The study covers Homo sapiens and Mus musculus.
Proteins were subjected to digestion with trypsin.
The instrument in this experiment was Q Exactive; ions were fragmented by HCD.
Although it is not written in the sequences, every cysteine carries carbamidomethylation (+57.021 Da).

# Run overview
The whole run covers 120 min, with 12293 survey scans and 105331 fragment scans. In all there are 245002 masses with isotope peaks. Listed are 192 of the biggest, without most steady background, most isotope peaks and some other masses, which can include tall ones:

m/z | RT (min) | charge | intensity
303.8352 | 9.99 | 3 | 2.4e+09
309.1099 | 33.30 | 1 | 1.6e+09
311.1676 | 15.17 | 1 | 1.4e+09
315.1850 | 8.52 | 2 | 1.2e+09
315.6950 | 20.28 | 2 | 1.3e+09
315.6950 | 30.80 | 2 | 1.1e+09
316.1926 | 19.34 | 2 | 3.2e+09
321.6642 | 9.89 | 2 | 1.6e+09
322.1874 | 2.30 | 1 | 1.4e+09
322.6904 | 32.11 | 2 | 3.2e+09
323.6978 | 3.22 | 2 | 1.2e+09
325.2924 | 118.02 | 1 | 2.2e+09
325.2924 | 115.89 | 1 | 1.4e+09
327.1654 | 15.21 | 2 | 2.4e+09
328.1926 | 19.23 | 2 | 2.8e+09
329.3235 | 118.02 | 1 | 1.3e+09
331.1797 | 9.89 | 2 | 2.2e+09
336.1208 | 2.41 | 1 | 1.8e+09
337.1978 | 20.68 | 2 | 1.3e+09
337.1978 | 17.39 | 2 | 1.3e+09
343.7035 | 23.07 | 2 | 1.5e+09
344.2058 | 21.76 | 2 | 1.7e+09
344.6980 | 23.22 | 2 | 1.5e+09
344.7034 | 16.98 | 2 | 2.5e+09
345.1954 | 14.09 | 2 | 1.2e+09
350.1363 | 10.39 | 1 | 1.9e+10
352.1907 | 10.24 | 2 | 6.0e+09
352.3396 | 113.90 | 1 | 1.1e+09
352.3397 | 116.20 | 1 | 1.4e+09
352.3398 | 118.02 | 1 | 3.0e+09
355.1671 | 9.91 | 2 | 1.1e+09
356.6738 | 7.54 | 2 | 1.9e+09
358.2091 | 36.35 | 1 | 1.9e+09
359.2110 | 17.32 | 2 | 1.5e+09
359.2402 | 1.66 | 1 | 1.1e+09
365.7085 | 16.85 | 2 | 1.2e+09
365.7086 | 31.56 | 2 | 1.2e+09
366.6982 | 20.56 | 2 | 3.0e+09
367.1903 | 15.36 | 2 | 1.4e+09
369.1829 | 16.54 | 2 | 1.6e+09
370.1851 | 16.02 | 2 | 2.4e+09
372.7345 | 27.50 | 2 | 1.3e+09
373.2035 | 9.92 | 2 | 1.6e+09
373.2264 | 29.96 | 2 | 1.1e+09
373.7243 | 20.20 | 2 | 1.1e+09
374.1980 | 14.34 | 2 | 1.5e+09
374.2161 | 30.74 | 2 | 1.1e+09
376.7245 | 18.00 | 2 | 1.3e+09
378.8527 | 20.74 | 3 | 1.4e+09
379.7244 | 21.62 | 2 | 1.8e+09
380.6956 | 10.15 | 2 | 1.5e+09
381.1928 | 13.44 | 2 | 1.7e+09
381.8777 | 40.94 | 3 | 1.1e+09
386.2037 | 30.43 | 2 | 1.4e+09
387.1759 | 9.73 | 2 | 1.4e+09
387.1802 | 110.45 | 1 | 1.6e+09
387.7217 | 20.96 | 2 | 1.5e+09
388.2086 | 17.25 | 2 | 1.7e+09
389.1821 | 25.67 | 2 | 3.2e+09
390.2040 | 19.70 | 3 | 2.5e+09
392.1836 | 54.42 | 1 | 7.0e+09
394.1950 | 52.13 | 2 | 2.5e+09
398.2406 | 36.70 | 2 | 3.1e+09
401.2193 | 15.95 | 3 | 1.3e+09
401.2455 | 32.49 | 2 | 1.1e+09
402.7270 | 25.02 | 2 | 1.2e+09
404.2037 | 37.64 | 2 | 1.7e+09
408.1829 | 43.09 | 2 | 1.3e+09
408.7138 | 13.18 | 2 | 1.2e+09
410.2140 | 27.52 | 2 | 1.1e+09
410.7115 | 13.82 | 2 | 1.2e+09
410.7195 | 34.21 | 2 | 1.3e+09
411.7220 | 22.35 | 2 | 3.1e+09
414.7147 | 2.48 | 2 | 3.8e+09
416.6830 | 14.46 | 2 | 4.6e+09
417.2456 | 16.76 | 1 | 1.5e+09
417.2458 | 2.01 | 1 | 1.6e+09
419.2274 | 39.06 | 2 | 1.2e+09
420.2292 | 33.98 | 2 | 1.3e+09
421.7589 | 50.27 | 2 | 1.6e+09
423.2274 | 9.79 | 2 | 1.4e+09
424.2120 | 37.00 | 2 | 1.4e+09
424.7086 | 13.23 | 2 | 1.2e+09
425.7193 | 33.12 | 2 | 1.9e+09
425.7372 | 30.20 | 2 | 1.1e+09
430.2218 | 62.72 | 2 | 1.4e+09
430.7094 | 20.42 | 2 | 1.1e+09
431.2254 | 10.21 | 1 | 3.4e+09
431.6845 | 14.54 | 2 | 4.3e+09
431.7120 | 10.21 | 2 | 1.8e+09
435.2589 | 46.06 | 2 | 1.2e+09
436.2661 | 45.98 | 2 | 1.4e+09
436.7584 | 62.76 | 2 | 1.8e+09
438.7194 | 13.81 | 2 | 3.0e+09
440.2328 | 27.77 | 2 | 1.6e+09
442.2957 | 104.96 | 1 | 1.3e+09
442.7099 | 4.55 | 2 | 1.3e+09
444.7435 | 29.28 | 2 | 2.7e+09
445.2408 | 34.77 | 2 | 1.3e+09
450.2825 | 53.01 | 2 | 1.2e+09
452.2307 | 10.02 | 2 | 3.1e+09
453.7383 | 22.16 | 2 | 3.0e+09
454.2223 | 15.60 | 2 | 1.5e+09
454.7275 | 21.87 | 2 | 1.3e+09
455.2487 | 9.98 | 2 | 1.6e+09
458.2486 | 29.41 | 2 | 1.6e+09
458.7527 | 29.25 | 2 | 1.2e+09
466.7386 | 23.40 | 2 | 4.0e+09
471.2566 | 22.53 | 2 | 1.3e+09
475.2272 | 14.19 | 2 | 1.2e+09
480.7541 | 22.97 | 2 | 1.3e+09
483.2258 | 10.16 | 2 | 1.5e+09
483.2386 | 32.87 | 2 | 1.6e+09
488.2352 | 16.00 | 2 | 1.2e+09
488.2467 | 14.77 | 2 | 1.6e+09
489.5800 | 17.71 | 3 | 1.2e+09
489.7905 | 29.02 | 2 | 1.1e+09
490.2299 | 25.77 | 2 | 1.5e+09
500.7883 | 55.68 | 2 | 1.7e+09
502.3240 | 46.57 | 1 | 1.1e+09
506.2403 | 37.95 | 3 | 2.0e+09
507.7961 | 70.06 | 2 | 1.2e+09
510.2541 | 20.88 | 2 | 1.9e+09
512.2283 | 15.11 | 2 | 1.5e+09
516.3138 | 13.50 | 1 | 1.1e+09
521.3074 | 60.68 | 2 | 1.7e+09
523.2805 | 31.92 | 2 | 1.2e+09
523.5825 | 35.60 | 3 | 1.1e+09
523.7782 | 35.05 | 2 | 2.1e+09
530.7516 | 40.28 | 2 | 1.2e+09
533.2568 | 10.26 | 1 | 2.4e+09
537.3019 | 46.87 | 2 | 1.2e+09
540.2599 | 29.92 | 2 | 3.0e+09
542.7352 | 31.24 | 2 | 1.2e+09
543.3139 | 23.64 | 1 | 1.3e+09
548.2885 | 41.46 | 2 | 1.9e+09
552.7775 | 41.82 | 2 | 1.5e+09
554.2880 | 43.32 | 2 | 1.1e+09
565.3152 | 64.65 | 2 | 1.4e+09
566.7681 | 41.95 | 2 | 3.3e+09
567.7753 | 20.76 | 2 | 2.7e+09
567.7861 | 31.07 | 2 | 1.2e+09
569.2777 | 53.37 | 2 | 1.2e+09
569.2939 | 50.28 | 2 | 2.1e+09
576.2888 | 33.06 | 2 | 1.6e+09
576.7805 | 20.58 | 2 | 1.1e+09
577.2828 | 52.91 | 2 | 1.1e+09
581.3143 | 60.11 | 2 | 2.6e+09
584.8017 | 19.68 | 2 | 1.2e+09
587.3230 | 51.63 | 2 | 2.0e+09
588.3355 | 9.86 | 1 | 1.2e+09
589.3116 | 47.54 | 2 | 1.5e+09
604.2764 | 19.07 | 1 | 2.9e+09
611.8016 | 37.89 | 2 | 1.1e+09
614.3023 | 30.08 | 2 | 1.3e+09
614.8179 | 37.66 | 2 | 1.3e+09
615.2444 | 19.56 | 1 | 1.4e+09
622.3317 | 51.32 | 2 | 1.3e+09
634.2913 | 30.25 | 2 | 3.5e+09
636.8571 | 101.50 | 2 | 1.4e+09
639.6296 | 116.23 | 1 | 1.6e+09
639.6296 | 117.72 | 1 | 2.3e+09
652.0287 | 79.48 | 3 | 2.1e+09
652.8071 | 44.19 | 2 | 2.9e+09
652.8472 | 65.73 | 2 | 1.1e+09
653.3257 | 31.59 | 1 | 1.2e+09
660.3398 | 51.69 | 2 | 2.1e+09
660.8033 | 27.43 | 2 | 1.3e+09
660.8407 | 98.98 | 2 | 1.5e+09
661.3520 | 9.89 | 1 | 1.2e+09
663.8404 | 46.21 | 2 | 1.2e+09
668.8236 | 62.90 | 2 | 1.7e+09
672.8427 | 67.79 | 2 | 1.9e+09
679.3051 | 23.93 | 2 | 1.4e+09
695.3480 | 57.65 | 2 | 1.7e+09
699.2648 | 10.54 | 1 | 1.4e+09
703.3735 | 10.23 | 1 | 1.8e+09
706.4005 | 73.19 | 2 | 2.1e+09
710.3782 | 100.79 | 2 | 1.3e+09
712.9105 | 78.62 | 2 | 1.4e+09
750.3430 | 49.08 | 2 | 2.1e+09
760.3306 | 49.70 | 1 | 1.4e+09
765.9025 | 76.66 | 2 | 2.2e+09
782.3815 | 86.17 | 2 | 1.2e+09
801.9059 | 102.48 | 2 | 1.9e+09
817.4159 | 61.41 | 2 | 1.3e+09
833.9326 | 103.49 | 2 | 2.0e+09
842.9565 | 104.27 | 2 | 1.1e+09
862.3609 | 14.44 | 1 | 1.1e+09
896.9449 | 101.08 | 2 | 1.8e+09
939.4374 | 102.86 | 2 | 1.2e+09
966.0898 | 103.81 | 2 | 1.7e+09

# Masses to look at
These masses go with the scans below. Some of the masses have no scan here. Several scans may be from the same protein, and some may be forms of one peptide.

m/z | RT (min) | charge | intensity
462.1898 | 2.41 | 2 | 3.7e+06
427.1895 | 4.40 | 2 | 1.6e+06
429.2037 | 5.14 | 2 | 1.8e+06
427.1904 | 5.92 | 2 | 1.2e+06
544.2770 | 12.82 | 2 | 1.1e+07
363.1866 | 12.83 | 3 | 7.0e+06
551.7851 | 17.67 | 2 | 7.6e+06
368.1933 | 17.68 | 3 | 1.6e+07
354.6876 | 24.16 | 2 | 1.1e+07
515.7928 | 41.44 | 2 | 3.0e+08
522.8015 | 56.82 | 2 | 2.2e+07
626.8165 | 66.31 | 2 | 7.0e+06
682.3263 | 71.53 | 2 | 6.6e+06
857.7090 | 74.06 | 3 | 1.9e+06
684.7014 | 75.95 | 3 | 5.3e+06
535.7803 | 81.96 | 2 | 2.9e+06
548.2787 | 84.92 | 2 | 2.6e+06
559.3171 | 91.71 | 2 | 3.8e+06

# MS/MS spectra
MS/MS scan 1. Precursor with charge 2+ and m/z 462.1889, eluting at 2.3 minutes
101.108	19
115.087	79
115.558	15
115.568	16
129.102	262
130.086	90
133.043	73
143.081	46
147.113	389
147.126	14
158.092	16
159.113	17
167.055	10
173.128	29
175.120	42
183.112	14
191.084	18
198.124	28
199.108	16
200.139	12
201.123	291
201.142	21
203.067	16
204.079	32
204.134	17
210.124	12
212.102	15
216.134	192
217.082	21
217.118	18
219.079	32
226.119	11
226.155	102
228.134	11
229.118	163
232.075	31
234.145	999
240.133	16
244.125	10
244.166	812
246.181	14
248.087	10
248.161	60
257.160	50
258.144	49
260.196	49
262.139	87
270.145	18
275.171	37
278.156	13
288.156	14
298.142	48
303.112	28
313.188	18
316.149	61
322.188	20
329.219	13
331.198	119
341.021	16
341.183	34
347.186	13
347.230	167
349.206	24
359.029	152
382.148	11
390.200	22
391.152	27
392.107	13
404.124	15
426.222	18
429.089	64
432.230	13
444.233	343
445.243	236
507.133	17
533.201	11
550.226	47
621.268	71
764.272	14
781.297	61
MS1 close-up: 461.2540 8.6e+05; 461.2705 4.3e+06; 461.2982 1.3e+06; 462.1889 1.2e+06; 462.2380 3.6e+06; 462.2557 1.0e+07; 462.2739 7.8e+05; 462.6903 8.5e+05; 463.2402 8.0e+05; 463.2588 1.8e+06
Possible sequences:
1. AACACDQK (0.99)
Peak assignments: 147.11 -> y1; 275.17 -> y2; 390.20 -> y3; 550.23 -> y4; 621.27 -> y5; 781.30 -> y6; 391.15 -> y6^2; 143.08 -> b2; 303.11 -> b3; 129.10 -> y1-H2O; 130.09 -> y1-NH3; 257.16 -> y2-H2O; 258.14 -> y2-NH3; 533.20 -> y4-NH3; 764.27 -> y6-NH3; 382.15 -> y6-H2O^2; 115.09 -> a2; 101.11 -> imm(K); 133.04 -> imm(C(cam))

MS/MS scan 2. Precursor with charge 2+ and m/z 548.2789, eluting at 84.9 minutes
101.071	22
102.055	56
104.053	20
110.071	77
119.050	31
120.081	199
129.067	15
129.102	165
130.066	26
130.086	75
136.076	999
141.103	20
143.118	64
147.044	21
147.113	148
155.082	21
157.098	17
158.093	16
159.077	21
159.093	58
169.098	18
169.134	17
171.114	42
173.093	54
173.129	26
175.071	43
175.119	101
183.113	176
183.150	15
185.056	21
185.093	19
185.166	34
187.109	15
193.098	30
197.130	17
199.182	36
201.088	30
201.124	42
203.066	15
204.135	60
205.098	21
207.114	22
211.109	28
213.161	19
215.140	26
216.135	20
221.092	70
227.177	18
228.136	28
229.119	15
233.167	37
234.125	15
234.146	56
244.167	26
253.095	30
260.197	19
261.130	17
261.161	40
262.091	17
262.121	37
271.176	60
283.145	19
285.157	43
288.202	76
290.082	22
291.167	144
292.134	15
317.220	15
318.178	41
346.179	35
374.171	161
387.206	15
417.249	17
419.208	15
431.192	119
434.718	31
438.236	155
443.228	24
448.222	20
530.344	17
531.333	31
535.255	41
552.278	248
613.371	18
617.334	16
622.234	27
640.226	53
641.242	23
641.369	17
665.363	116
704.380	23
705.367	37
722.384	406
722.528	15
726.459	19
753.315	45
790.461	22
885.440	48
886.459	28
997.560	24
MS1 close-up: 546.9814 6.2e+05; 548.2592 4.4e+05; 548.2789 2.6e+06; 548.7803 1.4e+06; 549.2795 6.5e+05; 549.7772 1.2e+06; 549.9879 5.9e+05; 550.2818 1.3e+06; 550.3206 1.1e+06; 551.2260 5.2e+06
Possible sequences:
1. [Gln->pyro-Glu]-QVYGLNFGSK (0.99)
Peak assignments: 147.11 -> y1; 234.15 -> y2; 291.17 -> y3; 438.24 -> y4; 552.28 -> y5; 665.36 -> y6; 722.38 -> y7; 885.44 -> y8; 443.23 -> y8^2; 211.11 -> b2; 374.17 -> b3; 431.19 -> b4; 129.10 -> y1-H2O; 130.09 -> y1-NH3; 216.14 -> y2-H2O; 535.26 -> y5-NH3; 434.72 -> y8-NH3^2; 193.10 -> b2-H2O; 183.11 -> a2; 346.18 -> a3; 143.12 -> int GL-CO; 171.11 -> int GL; 205.10 -> int FG; 221.09 -> int YG; 228.14 -> int LN; 234.13 -> int NF-CO; 262.12 -> int NF; 285.16 -> int GLN; 448.22 -> int YGLN; 101.07 -> imm(Q); 120.08 -> imm(F); 136.08 -> imm(Y)

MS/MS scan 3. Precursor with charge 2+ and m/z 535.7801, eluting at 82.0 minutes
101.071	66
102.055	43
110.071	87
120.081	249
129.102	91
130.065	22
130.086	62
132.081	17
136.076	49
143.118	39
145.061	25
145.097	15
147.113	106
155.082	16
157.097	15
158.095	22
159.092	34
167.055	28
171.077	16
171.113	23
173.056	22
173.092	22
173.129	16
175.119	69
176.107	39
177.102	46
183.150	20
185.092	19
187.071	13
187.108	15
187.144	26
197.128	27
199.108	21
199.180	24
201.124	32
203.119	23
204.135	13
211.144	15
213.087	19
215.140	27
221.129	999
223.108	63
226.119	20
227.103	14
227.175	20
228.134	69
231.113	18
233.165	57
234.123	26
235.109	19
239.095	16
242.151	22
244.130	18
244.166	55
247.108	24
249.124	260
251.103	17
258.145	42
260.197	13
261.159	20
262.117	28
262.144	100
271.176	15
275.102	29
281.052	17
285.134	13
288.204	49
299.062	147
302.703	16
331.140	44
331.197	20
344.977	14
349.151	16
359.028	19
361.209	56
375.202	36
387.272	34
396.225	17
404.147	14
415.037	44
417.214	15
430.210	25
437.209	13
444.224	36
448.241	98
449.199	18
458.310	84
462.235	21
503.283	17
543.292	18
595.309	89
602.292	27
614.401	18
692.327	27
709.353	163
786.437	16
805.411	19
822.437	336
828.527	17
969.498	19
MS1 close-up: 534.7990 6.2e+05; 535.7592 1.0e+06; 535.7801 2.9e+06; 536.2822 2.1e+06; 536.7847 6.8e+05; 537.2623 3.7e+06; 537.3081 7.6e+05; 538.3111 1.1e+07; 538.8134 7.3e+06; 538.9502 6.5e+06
Possible sequences:
1. TFLNFSVDK (0.99)
Peak assignments: 147.11 -> y1; 361.21 -> y3; 448.24 -> y4; 595.31 -> y5; 709.35 -> y6; 822.44 -> y7; 969.50 -> y8; 249.12 -> b2; 129.10 -> y1-H2O; 130.09 -> y1-NH3; 244.13 -> y2-H2O; 805.41 -> y7-NH3; 231.11 -> b2-H2O; 221.13 -> a2; 187.11 -> int SV; 228.13 -> int LN; 233.17 -> int FL-CO; 234.12 -> int NF-CO; 235.11 -> int FS; 261.16 -> int FL; 262.12 -> int NF; 331.14 -> int NFS-H2O; 349.15 -> int NFS; 375.20 -> int FLN; 462.24 -> int LNFS; 120.08 -> imm(F)

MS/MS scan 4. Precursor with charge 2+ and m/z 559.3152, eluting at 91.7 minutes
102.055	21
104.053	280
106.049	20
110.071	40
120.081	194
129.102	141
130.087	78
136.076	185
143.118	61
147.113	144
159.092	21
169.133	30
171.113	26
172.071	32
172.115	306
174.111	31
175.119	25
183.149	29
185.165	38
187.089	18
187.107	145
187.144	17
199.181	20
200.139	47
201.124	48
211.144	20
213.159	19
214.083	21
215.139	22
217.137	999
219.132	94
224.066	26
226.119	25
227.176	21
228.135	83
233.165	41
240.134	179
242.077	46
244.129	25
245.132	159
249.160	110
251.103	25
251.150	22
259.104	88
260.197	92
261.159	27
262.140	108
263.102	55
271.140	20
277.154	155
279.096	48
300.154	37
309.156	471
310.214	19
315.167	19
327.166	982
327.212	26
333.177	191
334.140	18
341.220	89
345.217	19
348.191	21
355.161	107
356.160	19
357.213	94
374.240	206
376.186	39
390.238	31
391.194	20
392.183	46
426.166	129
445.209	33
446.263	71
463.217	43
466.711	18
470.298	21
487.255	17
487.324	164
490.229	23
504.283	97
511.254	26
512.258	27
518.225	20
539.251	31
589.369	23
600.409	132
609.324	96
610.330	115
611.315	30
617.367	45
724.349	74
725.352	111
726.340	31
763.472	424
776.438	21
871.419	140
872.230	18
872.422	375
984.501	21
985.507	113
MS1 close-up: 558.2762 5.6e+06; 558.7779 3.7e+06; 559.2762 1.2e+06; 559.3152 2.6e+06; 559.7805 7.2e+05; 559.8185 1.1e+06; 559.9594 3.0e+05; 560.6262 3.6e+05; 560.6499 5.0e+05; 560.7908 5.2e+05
Possible sequences:
1. SD[Dehydrated]GIYIINLK (0.70)
2. S[Dehydrated]DGIYIINLK (0.20)
The fragments leave the site open.
Peak assignments (top candidate): 147.11 -> y1; 260.20 -> y2; 374.24 -> y3; 487.32 -> y4; 600.41 -> y5; 763.47 -> y6; 242.08 -> b3; 355.16 -> b4; 518.23 -> b5; 129.10 -> y1-H2O; 130.09 -> y1-NH3; 357.21 -> y3-NH3; 470.30 -> y4-NH3; 224.07 -> b3-H2O; 214.08 -> a3; 327.17 -> a4; 490.23 -> a5; 136.08 -> imm(Y)

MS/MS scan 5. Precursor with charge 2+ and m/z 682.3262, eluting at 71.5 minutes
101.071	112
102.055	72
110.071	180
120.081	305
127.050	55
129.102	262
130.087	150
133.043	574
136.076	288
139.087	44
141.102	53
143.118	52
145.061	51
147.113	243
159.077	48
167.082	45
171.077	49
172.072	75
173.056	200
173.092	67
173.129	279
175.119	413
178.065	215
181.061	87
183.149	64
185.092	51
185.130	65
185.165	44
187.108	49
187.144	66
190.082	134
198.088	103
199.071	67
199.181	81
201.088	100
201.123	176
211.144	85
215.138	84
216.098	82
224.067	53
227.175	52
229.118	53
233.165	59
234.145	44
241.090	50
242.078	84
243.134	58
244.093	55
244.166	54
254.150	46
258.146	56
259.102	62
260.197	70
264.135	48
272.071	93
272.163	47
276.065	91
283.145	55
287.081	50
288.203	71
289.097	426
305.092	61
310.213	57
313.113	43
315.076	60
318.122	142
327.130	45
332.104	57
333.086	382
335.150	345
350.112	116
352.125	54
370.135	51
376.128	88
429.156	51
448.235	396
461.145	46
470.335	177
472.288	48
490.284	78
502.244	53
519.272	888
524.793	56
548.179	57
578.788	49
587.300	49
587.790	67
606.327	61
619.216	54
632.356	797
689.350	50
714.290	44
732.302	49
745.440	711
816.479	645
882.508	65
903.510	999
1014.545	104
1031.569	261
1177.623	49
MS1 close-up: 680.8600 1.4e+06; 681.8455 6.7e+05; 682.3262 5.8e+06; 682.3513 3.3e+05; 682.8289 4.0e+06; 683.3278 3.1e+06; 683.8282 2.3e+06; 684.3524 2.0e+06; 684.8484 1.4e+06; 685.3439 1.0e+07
Possible sequences:
1. GDCQSALLALCR (0.99)
Peak assignments: 175.12 -> y1; 335.15 -> y2; 448.24 -> y3; 519.27 -> y4; 632.36 -> y5; 745.44 -> y6; 816.48 -> y7; 903.51 -> y8; 1031.57 -> y9; 173.06 -> b2; 333.09 -> b3; 461.15 -> b4; 548.18 -> b5; 619.22 -> b6; 732.30 -> b7; 318.12 -> y2-NH3; 502.24 -> y4-NH3; 1014.55 -> y9-NH3; 587.30 -> y10-H2O^2; 587.79 -> y10-NH3^2; 315.08 -> b3-H2O; 714.29 -> b7-H2O; 145.06 -> a2; 305.09 -> a3; 159.08 -> int SA; 185.13 -> int AL; 198.09 -> int QS-H2O; 199.18 -> int LL-CO; 216.10 -> int QS; 227.18 -> int LL; 254.15 -> int SAL-H2O; 272.16 -> int SAL; 276.07 -> int DC; 289.10 -> int CQ; 376.13 -> int CQS; 101.07 -> imm(Q); 133.04 -> imm(C(cam))

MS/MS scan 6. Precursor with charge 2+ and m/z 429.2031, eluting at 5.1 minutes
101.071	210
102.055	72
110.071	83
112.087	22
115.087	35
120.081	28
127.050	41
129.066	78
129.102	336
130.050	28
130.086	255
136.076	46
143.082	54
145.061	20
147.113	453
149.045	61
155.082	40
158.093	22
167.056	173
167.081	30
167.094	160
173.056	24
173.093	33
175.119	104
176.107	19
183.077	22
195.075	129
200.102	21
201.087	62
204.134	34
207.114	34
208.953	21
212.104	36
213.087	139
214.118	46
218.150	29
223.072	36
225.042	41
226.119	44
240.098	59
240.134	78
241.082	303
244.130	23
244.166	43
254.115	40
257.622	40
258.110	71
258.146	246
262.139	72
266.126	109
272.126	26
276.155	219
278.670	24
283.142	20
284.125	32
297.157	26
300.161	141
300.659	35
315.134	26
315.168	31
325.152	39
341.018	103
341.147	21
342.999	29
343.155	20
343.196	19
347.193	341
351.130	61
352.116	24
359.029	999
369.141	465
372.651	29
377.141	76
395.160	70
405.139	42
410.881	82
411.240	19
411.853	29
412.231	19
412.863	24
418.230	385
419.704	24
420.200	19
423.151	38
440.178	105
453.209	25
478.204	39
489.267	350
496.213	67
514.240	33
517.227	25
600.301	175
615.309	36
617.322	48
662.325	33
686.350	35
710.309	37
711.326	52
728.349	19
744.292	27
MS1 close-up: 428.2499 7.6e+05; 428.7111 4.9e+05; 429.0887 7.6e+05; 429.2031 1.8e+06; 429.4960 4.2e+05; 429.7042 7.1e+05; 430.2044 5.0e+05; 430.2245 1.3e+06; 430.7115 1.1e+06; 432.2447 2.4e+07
Possible sequences:
1. EE[Dehydrated]QAAAEK (0.55)
2. E[Dehydrated]EQAAAEK (0.35)
The fragments leave the site open.
Peak assignments (top candidate): 147.11 -> y1; 276.16 -> y2; 347.19 -> y3; 418.23 -> y4; 489.27 -> y5; 617.32 -> y6; 241.08 -> b2; 369.14 -> b3; 440.18 -> b4; 129.10 -> y1-H2O; 130.09 -> y1-NH3; 258.15 -> y2-H2O; 600.30 -> y6-NH3; 300.16 -> y6-H2O^2; 711.33 -> y7-NH3; 223.07 -> b2-H2O; 351.13 -> b3-H2O; 352.12 -> b3-NH3; 423.15 -> b4-NH3; 102.06 -> a1; 213.09 -> a2; 341.15 -> a3; 420.20 -> p-H2O^2; 115.09 -> int AA-CO; 143.08 -> int AA; 173.09 -> int AE-CO; 183.08 -> int AE-H2O; 200.10 -> int QA; 201.09 -> int AE; 212.10 -> int E[Dehydrated]Q-CO; 214.12 -> int AAA; 240.10 -> int E[Dehydrated]Q; 254.12 -> int AAE-H2O; 272.13 -> int AAE; 101.07 -> imm(Q)

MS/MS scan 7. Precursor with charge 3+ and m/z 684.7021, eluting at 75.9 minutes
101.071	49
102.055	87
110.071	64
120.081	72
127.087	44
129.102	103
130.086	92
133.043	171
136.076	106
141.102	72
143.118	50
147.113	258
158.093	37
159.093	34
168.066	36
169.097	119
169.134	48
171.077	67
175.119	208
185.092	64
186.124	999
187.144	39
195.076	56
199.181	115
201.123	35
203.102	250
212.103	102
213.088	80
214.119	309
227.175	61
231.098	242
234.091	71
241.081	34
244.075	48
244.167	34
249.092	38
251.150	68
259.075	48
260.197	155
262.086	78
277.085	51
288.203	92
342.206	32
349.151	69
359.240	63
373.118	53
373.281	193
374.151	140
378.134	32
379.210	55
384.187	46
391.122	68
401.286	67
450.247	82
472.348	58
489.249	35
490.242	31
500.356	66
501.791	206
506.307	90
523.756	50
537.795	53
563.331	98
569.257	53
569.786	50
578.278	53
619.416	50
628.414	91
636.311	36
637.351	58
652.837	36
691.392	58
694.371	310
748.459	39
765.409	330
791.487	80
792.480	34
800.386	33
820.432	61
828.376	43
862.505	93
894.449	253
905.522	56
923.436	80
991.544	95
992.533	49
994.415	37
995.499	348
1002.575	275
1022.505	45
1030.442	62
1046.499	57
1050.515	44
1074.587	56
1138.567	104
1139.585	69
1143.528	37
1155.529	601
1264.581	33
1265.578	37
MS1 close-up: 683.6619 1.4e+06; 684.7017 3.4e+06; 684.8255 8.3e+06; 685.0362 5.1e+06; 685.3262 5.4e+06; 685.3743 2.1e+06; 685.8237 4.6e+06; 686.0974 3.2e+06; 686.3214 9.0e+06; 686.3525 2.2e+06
Possible sequences:
1. LHQALQETEPNYQVLIR (0.99)
Peak assignments: 175.12 -> y1; 288.20 -> y2; 401.29 -> y3; 500.36 -> y4; 628.41 -> y5; 905.52 -> y7; 1002.58 -> y8; 501.79 -> y8^2; 251.15 -> b2; 379.21 -> b3; 450.25 -> b4; 563.33 -> b5; 691.39 -> b6; 820.43 -> b7; 1050.52 -> b9; 158.09 -> y1-NH3; 101.07 -> imm(Q); 102.06 -> imm(E); 110.07 -> imm(H); 136.08 -> imm(Y)
Probably co-isolated: NVCTEAGMFAIR, charge 2, m/z 684.83; its peaks: 214.12 -> b2; 359.24 -> y3; 374.15 -> b3; 506.31 -> y4; 637.35 -> y5; 694.37 -> y6; 765.41 -> y7; 894.45 -> y8; 995.50 -> y9; 1155.53 -> y10

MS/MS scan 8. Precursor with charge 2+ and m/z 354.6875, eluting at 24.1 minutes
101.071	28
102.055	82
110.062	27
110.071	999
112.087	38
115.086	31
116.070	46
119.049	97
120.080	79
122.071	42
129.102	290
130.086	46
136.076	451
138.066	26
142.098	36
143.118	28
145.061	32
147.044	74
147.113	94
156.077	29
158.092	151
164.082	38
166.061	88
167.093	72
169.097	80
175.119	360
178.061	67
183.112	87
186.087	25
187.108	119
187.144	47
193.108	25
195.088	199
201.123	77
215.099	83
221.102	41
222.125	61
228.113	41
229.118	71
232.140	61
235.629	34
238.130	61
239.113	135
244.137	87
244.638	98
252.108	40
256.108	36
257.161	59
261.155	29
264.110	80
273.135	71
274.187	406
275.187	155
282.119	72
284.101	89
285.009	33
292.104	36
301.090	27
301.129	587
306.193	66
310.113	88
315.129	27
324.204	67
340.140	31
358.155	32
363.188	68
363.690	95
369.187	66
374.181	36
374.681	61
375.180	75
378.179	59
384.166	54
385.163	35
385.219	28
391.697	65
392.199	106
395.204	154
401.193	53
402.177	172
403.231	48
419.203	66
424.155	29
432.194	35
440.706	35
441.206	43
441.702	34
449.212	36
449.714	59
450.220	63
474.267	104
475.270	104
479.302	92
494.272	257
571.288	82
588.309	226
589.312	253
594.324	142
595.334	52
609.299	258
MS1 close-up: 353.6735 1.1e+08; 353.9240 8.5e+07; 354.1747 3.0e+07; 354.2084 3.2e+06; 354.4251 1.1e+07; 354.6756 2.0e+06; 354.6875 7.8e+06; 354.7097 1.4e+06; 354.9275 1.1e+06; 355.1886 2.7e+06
Possible sequences: not identified

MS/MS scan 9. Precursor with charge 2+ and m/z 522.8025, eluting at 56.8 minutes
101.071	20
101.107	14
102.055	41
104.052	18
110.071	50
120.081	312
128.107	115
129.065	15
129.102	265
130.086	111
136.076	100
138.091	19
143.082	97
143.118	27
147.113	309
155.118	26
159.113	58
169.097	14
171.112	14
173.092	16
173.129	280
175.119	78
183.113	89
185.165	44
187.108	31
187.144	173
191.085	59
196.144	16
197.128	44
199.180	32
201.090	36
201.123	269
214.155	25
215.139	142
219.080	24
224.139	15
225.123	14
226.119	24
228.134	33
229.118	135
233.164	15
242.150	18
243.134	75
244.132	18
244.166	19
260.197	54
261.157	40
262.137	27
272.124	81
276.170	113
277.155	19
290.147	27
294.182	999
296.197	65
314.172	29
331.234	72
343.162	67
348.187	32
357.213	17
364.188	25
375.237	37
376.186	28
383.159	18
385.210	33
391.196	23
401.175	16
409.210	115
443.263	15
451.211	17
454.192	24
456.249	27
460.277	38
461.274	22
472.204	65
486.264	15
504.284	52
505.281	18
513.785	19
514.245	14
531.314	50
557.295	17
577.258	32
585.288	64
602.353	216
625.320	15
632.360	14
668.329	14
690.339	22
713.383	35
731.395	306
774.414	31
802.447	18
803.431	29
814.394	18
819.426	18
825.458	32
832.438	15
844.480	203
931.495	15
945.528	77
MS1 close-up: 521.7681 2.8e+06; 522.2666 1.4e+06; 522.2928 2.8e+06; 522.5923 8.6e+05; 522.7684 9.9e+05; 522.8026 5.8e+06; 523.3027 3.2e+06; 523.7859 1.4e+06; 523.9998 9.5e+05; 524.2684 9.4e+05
Possible sequences: unassigned

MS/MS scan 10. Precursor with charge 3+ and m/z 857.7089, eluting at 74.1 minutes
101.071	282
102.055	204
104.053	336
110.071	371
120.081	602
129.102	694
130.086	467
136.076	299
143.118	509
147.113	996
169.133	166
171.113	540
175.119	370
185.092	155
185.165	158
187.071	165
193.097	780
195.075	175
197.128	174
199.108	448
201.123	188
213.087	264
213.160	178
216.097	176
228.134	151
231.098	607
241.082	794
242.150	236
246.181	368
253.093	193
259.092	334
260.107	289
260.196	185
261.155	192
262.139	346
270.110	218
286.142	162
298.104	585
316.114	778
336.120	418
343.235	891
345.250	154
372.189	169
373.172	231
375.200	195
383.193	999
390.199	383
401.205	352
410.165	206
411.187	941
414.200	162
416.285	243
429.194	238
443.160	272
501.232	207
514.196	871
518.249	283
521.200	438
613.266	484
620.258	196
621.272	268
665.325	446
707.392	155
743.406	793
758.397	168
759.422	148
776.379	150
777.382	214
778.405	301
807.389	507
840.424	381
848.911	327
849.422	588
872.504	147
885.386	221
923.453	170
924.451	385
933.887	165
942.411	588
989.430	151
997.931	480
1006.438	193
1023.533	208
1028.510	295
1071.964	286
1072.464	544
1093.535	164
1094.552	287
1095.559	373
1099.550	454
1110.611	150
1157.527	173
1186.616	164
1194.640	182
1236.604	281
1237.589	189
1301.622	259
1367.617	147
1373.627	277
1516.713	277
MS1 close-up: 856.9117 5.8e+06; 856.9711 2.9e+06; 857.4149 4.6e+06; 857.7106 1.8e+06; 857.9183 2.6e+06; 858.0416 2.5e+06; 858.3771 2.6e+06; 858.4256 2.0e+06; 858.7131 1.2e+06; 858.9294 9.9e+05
Possible sequences:
1. EEGLMQNCNQMHASYLFQQDK (0.99)
Peak assignments: 147.11 -> y1; 262.14 -> y2; 390.20 -> y3; 518.25 -> y4; 665.33 -> y5; 778.41 -> y6; 1028.51 -> y8; 1099.55 -> y9; 1236.60 -> y10; 1367.62 -> y11; 885.39 -> y14^2; 942.41 -> y15^2; 1006.44 -> y16^2; 1071.96 -> y17^2; 259.09 -> b2; 316.11 -> b3; 429.19 -> b4; 129.10 -> y1-H2O; 130.09 -> y1-NH3; 372.19 -> y3-H2O; 373.17 -> y3-NH3; 501.23 -> y4-NH3; 923.45 -> y7-H2O; 924.45 -> y7-NH3; 933.89 -> y15-NH3^2; 997.93 -> y16-NH3^2; 241.08 -> b2-H2O; 298.10 -> b3-H2O; 411.19 -> b4-H2O; 102.06 -> a1; 231.10 -> a2; 401.21 -> a4; 101.07 -> imm(Q); 104.05 -> imm(M); 110.07 -> imm(H); 120.08 -> imm(F); 136.08 -> imm(Y); 1072.46 -> y17^2 iso1

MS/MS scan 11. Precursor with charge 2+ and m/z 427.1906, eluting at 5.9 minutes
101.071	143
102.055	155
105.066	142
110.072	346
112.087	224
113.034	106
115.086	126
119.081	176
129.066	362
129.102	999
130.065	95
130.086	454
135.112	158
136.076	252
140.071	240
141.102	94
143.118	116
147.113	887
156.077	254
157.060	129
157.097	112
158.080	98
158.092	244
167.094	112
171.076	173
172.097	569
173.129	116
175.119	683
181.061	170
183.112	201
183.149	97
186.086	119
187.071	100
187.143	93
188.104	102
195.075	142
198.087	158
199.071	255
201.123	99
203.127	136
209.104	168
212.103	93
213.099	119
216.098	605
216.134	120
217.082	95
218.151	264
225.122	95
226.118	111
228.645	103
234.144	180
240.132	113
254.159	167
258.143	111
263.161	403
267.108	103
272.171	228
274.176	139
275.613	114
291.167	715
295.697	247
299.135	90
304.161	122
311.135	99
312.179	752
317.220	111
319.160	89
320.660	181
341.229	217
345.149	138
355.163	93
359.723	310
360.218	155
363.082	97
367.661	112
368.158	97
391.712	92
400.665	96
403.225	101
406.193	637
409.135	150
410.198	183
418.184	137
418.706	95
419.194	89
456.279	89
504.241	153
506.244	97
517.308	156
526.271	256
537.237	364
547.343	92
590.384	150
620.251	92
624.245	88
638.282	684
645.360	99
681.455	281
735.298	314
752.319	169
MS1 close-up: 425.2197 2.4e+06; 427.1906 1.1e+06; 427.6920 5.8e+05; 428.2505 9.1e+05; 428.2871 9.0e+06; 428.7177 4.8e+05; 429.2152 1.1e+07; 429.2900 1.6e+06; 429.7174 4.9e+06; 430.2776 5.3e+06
Possible sequences:
1. TNTMN[Deamidated]GSK (0.99)
Peak assignments: 147.11 -> y1; 234.14 -> y2; 291.17 -> y3; 406.19 -> y4; 537.24 -> y5; 638.28 -> y6; 752.32 -> y7; 216.10 -> b2; 129.10 -> y1-H2O; 130.09 -> y1-NH3; 216.13 -> y2-H2O; 311.14 -> y6-NH3^2; 735.30 -> y7-NH3; 367.66 -> y7-H2O^2; 198.09 -> b2-H2O; 199.07 -> b2-NH3; 299.14 -> b3-H2O; 188.10 -> a2; 418.18 -> p-H2O^2

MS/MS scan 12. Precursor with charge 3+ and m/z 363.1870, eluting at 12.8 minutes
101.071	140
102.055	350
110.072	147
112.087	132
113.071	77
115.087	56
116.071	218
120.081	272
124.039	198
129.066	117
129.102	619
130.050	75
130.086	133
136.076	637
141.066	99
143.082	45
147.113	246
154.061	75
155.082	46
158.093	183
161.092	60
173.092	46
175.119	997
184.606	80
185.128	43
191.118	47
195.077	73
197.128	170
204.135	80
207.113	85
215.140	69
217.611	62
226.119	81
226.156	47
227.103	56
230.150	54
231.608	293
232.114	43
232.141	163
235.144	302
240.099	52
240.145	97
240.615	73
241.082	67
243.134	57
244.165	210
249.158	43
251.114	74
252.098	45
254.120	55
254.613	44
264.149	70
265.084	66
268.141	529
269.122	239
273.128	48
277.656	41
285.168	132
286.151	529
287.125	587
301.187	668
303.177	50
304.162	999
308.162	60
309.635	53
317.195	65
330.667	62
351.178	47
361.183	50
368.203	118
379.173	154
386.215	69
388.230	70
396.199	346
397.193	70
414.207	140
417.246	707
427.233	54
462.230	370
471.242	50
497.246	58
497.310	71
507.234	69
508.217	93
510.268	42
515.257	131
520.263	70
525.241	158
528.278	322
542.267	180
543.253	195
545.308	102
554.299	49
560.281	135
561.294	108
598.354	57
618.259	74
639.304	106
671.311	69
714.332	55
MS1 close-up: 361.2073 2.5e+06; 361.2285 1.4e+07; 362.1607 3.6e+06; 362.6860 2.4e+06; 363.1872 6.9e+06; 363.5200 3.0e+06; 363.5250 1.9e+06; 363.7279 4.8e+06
Possible sequences:
1. ERQEQLER (0.99)
Peak assignments: 175.12 -> y1; 304.16 -> y2; 417.25 -> y3; 545.31 -> y4; 286.15 -> b2; 414.21 -> b3; 543.25 -> b4; 671.31 -> b5; 158.09 -> y1-NH3; 528.28 -> y4-NH3; 264.15 -> y4-H2O^2; 471.24 -> y7-NH3^2; 268.14 -> b2-H2O; 269.12 -> b2-NH3; 396.20 -> b3-H2O; 525.24 -> b4-H2O; 102.06 -> a1; 386.22 -> a3; 515.26 -> a4; 542.27 -> int RQEQ; 101.07 -> imm(Q); 112.09 -> imm(R-NH3)

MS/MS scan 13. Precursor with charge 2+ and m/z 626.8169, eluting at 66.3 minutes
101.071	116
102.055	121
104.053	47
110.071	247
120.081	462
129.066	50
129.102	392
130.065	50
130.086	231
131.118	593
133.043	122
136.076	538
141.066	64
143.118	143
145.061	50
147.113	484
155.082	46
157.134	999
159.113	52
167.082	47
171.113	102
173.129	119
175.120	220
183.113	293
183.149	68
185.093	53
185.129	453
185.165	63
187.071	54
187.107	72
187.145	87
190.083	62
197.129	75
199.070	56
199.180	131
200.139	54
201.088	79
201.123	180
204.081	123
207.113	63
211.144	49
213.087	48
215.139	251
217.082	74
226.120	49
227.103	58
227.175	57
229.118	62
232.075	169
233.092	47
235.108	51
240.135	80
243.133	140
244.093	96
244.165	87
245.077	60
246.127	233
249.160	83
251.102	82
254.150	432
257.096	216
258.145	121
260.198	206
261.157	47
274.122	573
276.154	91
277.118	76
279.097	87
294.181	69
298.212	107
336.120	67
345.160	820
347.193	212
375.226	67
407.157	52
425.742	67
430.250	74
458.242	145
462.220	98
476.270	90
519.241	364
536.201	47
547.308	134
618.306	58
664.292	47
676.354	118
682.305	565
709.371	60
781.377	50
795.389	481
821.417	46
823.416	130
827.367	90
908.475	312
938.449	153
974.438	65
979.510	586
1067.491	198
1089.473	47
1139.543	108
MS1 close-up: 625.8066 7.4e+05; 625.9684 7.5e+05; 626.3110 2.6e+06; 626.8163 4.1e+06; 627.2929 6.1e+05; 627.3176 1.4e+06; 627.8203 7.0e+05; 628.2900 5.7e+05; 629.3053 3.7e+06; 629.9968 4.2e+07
Possible sequences:
1. LCALLYGDAEK (0.99)
Peak assignments: 147.11 -> y1; 276.15 -> y2; 347.19 -> y3; 462.22 -> y4; 519.24 -> y5; 682.31 -> y6; 795.39 -> y7; 908.48 -> y8; 979.51 -> y9; 1139.54 -> y10; 274.12 -> b2; 345.16 -> b3; 458.24 -> b4; 129.10 -> y1-H2O; 130.09 -> y1-NH3; 258.15 -> y2-H2O; 664.29 -> y6-H2O; 246.13 -> a2; 430.25 -> a4; 618.31 -> p-NH3^2; 244.09 -> int GDA; 298.21 -> int ALL; 336.12 -> int YGD; 407.16 -> int YGDA; 102.06 -> imm(E); 133.04 -> imm(C(cam)); 136.08 -> imm(Y)

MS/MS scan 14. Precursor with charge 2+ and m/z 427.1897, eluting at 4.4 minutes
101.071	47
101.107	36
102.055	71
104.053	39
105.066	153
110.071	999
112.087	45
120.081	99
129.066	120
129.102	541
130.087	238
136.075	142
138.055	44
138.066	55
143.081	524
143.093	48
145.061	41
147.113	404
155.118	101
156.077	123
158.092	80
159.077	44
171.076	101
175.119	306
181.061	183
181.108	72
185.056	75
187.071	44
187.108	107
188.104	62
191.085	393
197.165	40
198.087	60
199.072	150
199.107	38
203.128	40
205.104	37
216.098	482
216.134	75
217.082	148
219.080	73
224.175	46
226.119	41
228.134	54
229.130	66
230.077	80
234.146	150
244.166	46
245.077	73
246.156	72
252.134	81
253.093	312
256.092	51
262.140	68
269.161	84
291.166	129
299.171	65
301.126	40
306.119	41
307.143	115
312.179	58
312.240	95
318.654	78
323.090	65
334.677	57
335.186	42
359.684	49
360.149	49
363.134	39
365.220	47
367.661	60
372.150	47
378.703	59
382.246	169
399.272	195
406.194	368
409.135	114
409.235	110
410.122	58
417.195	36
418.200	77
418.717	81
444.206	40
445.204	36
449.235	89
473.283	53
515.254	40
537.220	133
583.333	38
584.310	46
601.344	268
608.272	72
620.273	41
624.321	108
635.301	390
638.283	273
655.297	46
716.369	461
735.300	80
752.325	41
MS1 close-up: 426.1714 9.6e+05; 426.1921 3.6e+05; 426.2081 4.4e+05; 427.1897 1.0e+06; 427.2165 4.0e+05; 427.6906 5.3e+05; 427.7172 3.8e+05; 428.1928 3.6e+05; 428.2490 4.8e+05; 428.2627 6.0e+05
Same precursor as scan 11, but 2 min earlier. Shared peaks include that scan's b2, y1, y2, y3, y4, y6 and y7.
Possible sequences:
1. TNTMN[Deamidated]GSK (0.99)
Peak assignments: 147.11 -> y1; 234.15 -> y2; 291.17 -> y3; 406.19 -> y4; 638.28 -> y6; 752.33 -> y7; 216.10 -> b2; 129.10 -> y1-H2O; 130.09 -> y1-NH3; 216.13 -> y2-H2O; 620.27 -> y6-H2O; 735.30 -> y7-NH3; 367.66 -> y7-H2O^2; 198.09 -> b2-H2O; 199.07 -> b2-NH3; 188.10 -> a2; 101.11 -> imm(K); 104.05 -> imm(M)

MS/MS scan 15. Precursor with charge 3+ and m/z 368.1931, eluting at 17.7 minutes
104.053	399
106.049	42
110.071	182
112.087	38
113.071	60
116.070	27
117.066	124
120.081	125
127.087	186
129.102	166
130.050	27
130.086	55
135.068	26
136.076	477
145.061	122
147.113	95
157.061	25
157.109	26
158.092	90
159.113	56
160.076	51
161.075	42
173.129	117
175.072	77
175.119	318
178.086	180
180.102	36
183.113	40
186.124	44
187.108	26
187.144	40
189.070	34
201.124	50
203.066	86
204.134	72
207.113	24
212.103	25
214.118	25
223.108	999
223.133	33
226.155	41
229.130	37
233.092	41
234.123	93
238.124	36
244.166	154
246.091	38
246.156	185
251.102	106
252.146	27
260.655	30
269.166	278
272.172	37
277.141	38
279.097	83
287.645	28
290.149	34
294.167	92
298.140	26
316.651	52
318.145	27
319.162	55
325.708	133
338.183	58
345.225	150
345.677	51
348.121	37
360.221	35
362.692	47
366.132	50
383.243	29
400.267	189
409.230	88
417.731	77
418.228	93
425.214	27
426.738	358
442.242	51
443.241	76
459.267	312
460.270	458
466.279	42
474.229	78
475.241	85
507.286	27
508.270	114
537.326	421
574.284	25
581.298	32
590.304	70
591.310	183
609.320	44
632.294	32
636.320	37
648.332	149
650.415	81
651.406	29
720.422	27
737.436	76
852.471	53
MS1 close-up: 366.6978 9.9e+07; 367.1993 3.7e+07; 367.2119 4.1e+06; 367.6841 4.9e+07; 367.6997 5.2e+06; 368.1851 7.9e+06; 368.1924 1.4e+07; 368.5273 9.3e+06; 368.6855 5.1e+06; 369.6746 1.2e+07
Possible sequences:
1. SYDSLHRPK (0.99)
Peak assignments: 147.11 -> y1; 244.17 -> y2; 400.27 -> y3; 537.33 -> y4; 269.17 -> y4^2; 650.42 -> y5; 325.71 -> y5^2; 737.44 -> y6; 852.47 -> y7; 426.74 -> y7^2; 508.27 -> y8^2; 251.10 -> b2; 366.13 -> b3; 129.10 -> y1-H2O; 130.09 -> y1-NH3; 226.16 -> y2-H2O; 383.24 -> y3-NH3; 260.66 -> y4-NH3^2; 720.42 -> y6-NH3; 360.22 -> y6-H2O^2; 417.73 -> y7-H2O^2; 418.23 -> y7-NH3^2; 233.09 -> b2-H2O; 348.12 -> b3-H2O; 223.11 -> a2; 173.13 -> int SL-CO; 175.07 -> int DS-CO; 183.11 -> int SL-H2O; 201.12 -> int SL; 203.07 -> int DS; 279.10 -> int YD; 294.17 -> int HR; 338.18 -> int SLH; 110.07 -> imm(H); 112.09 -> imm(R-NH3); 136.08 -> imm(Y)

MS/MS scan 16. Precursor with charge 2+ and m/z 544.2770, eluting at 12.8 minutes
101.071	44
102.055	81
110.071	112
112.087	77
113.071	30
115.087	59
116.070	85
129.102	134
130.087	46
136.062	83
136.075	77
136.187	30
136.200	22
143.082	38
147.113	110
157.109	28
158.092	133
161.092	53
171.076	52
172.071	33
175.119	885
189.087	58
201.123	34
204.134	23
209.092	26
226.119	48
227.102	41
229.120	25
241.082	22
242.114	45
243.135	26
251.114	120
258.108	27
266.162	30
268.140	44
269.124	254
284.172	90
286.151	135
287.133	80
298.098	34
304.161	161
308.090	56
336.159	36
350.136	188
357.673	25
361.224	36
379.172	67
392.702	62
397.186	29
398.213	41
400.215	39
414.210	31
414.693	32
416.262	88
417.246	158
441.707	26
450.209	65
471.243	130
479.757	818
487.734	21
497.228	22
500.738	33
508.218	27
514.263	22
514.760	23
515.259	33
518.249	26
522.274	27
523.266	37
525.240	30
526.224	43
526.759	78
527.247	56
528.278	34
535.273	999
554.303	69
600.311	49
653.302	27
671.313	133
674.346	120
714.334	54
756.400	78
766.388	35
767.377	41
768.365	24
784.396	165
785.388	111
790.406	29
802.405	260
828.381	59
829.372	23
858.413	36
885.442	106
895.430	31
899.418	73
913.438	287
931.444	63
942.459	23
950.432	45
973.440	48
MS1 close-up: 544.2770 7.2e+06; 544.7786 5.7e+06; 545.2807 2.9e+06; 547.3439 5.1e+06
Same neutral mass as scan 12, in a different charge state and at about the same time. The peaks in common include scan 12's b2, b3, b5, y1, y2 and y3.
Possible sequences:
1. ERQEQLER (0.95)
Peak assignments: 175.12 -> y1; 304.16 -> y2; 417.25 -> y3; 674.35 -> y5; 802.41 -> y6; 479.76 -> y7^2; 286.15 -> b2; 414.21 -> b3; 671.31 -> b5; 336.16 -> b5^2; 784.40 -> b6; 392.70 -> b6^2; 913.44 -> b7; 157.11 -> y1-H2O; 158.09 -> y1-NH3; 287.13 -> y2-NH3; 400.22 -> y3-NH3; 528.28 -> y4-NH3; 471.24 -> y7-NH3^2; 268.14 -> b2-H2O; 269.12 -> b2-NH3; 397.19 -> b3-NH3; 525.24 -> b4-H2O; 526.22 -> b4-NH3; 653.30 -> b5-H2O; 766.39 -> b6-H2O; 895.43 -> b7-H2O; 102.06 -> a1; 756.40 -> a6; 885.44 -> a7; 535.27 -> p-H2O^2; 243.14 -> int LE; 258.11 -> int QE; 101.07 -> imm(Q); 112.09 -> imm(R-NH3)

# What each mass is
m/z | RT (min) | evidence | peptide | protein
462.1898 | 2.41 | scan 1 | AACACDQK | GAD2
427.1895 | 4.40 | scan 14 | TNTMN[Deamidated]GSK | ENAH
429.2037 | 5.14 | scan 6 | EE[Dehydrated]QAAAEK (site uncertain) | RPSA (or a close relative)
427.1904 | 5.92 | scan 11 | TNTMN[Deamidated]GSK | ENAH
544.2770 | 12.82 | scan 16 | ERQEQLER | ENAH
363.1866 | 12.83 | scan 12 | ERQEQLER | ENAH
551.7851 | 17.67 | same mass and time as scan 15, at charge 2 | SYDSLHRPK | ENAH
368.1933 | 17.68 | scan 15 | SYDSLHRPK | ENAH
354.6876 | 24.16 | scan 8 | unknown | -
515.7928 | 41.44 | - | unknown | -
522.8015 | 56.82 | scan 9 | unknown | -
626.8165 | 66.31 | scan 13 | LCALLYGDAEK | GAD2
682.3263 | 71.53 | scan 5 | GDCQSALLALCR | ANXA9
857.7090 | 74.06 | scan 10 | EEGLMQNCNQMHASYLFQQDK | GAD2
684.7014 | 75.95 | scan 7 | LHQALQETEPNYQVLIR | ANXA9
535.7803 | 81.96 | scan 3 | TFLNFSVDK | ANXA9
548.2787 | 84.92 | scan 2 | [Gln->pyro-Glu]-QVYGLNFGSK | ENAH
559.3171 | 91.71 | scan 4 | SD[Dehydrated]GIYIINLK (site uncertain) | RPSA (or a close relative)

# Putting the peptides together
- Scans 1, 10 and 13: 3 peptides of Glutamate decarboxylase 2 (GAD2, Q05329). These scans cover residues 44-54, 71-78 and 411-431 of its 585 residues.
- Scans 2, 11, 12, 14, 15 and 16: 4 peptides of Protein enabled homolog (ENAH, Q8N8S7). These scans cover residues 85-94, 246-253, 500-507 and 528-536 of its 591 residues.
- Scans 3, 5 and 7: 3 peptides of Annexin A9 (ANXA9, O76027). These scans cover residues 37-45, 279-295 and 330-341 of its 345 residues.
- Scans 4 and 6: 2 peptides of Small ribosomal subunit protein uS2 (RPSA, P08865). These scans cover residues 43-52 and 213-220 of its 295 residues. Each could also come from a close relative.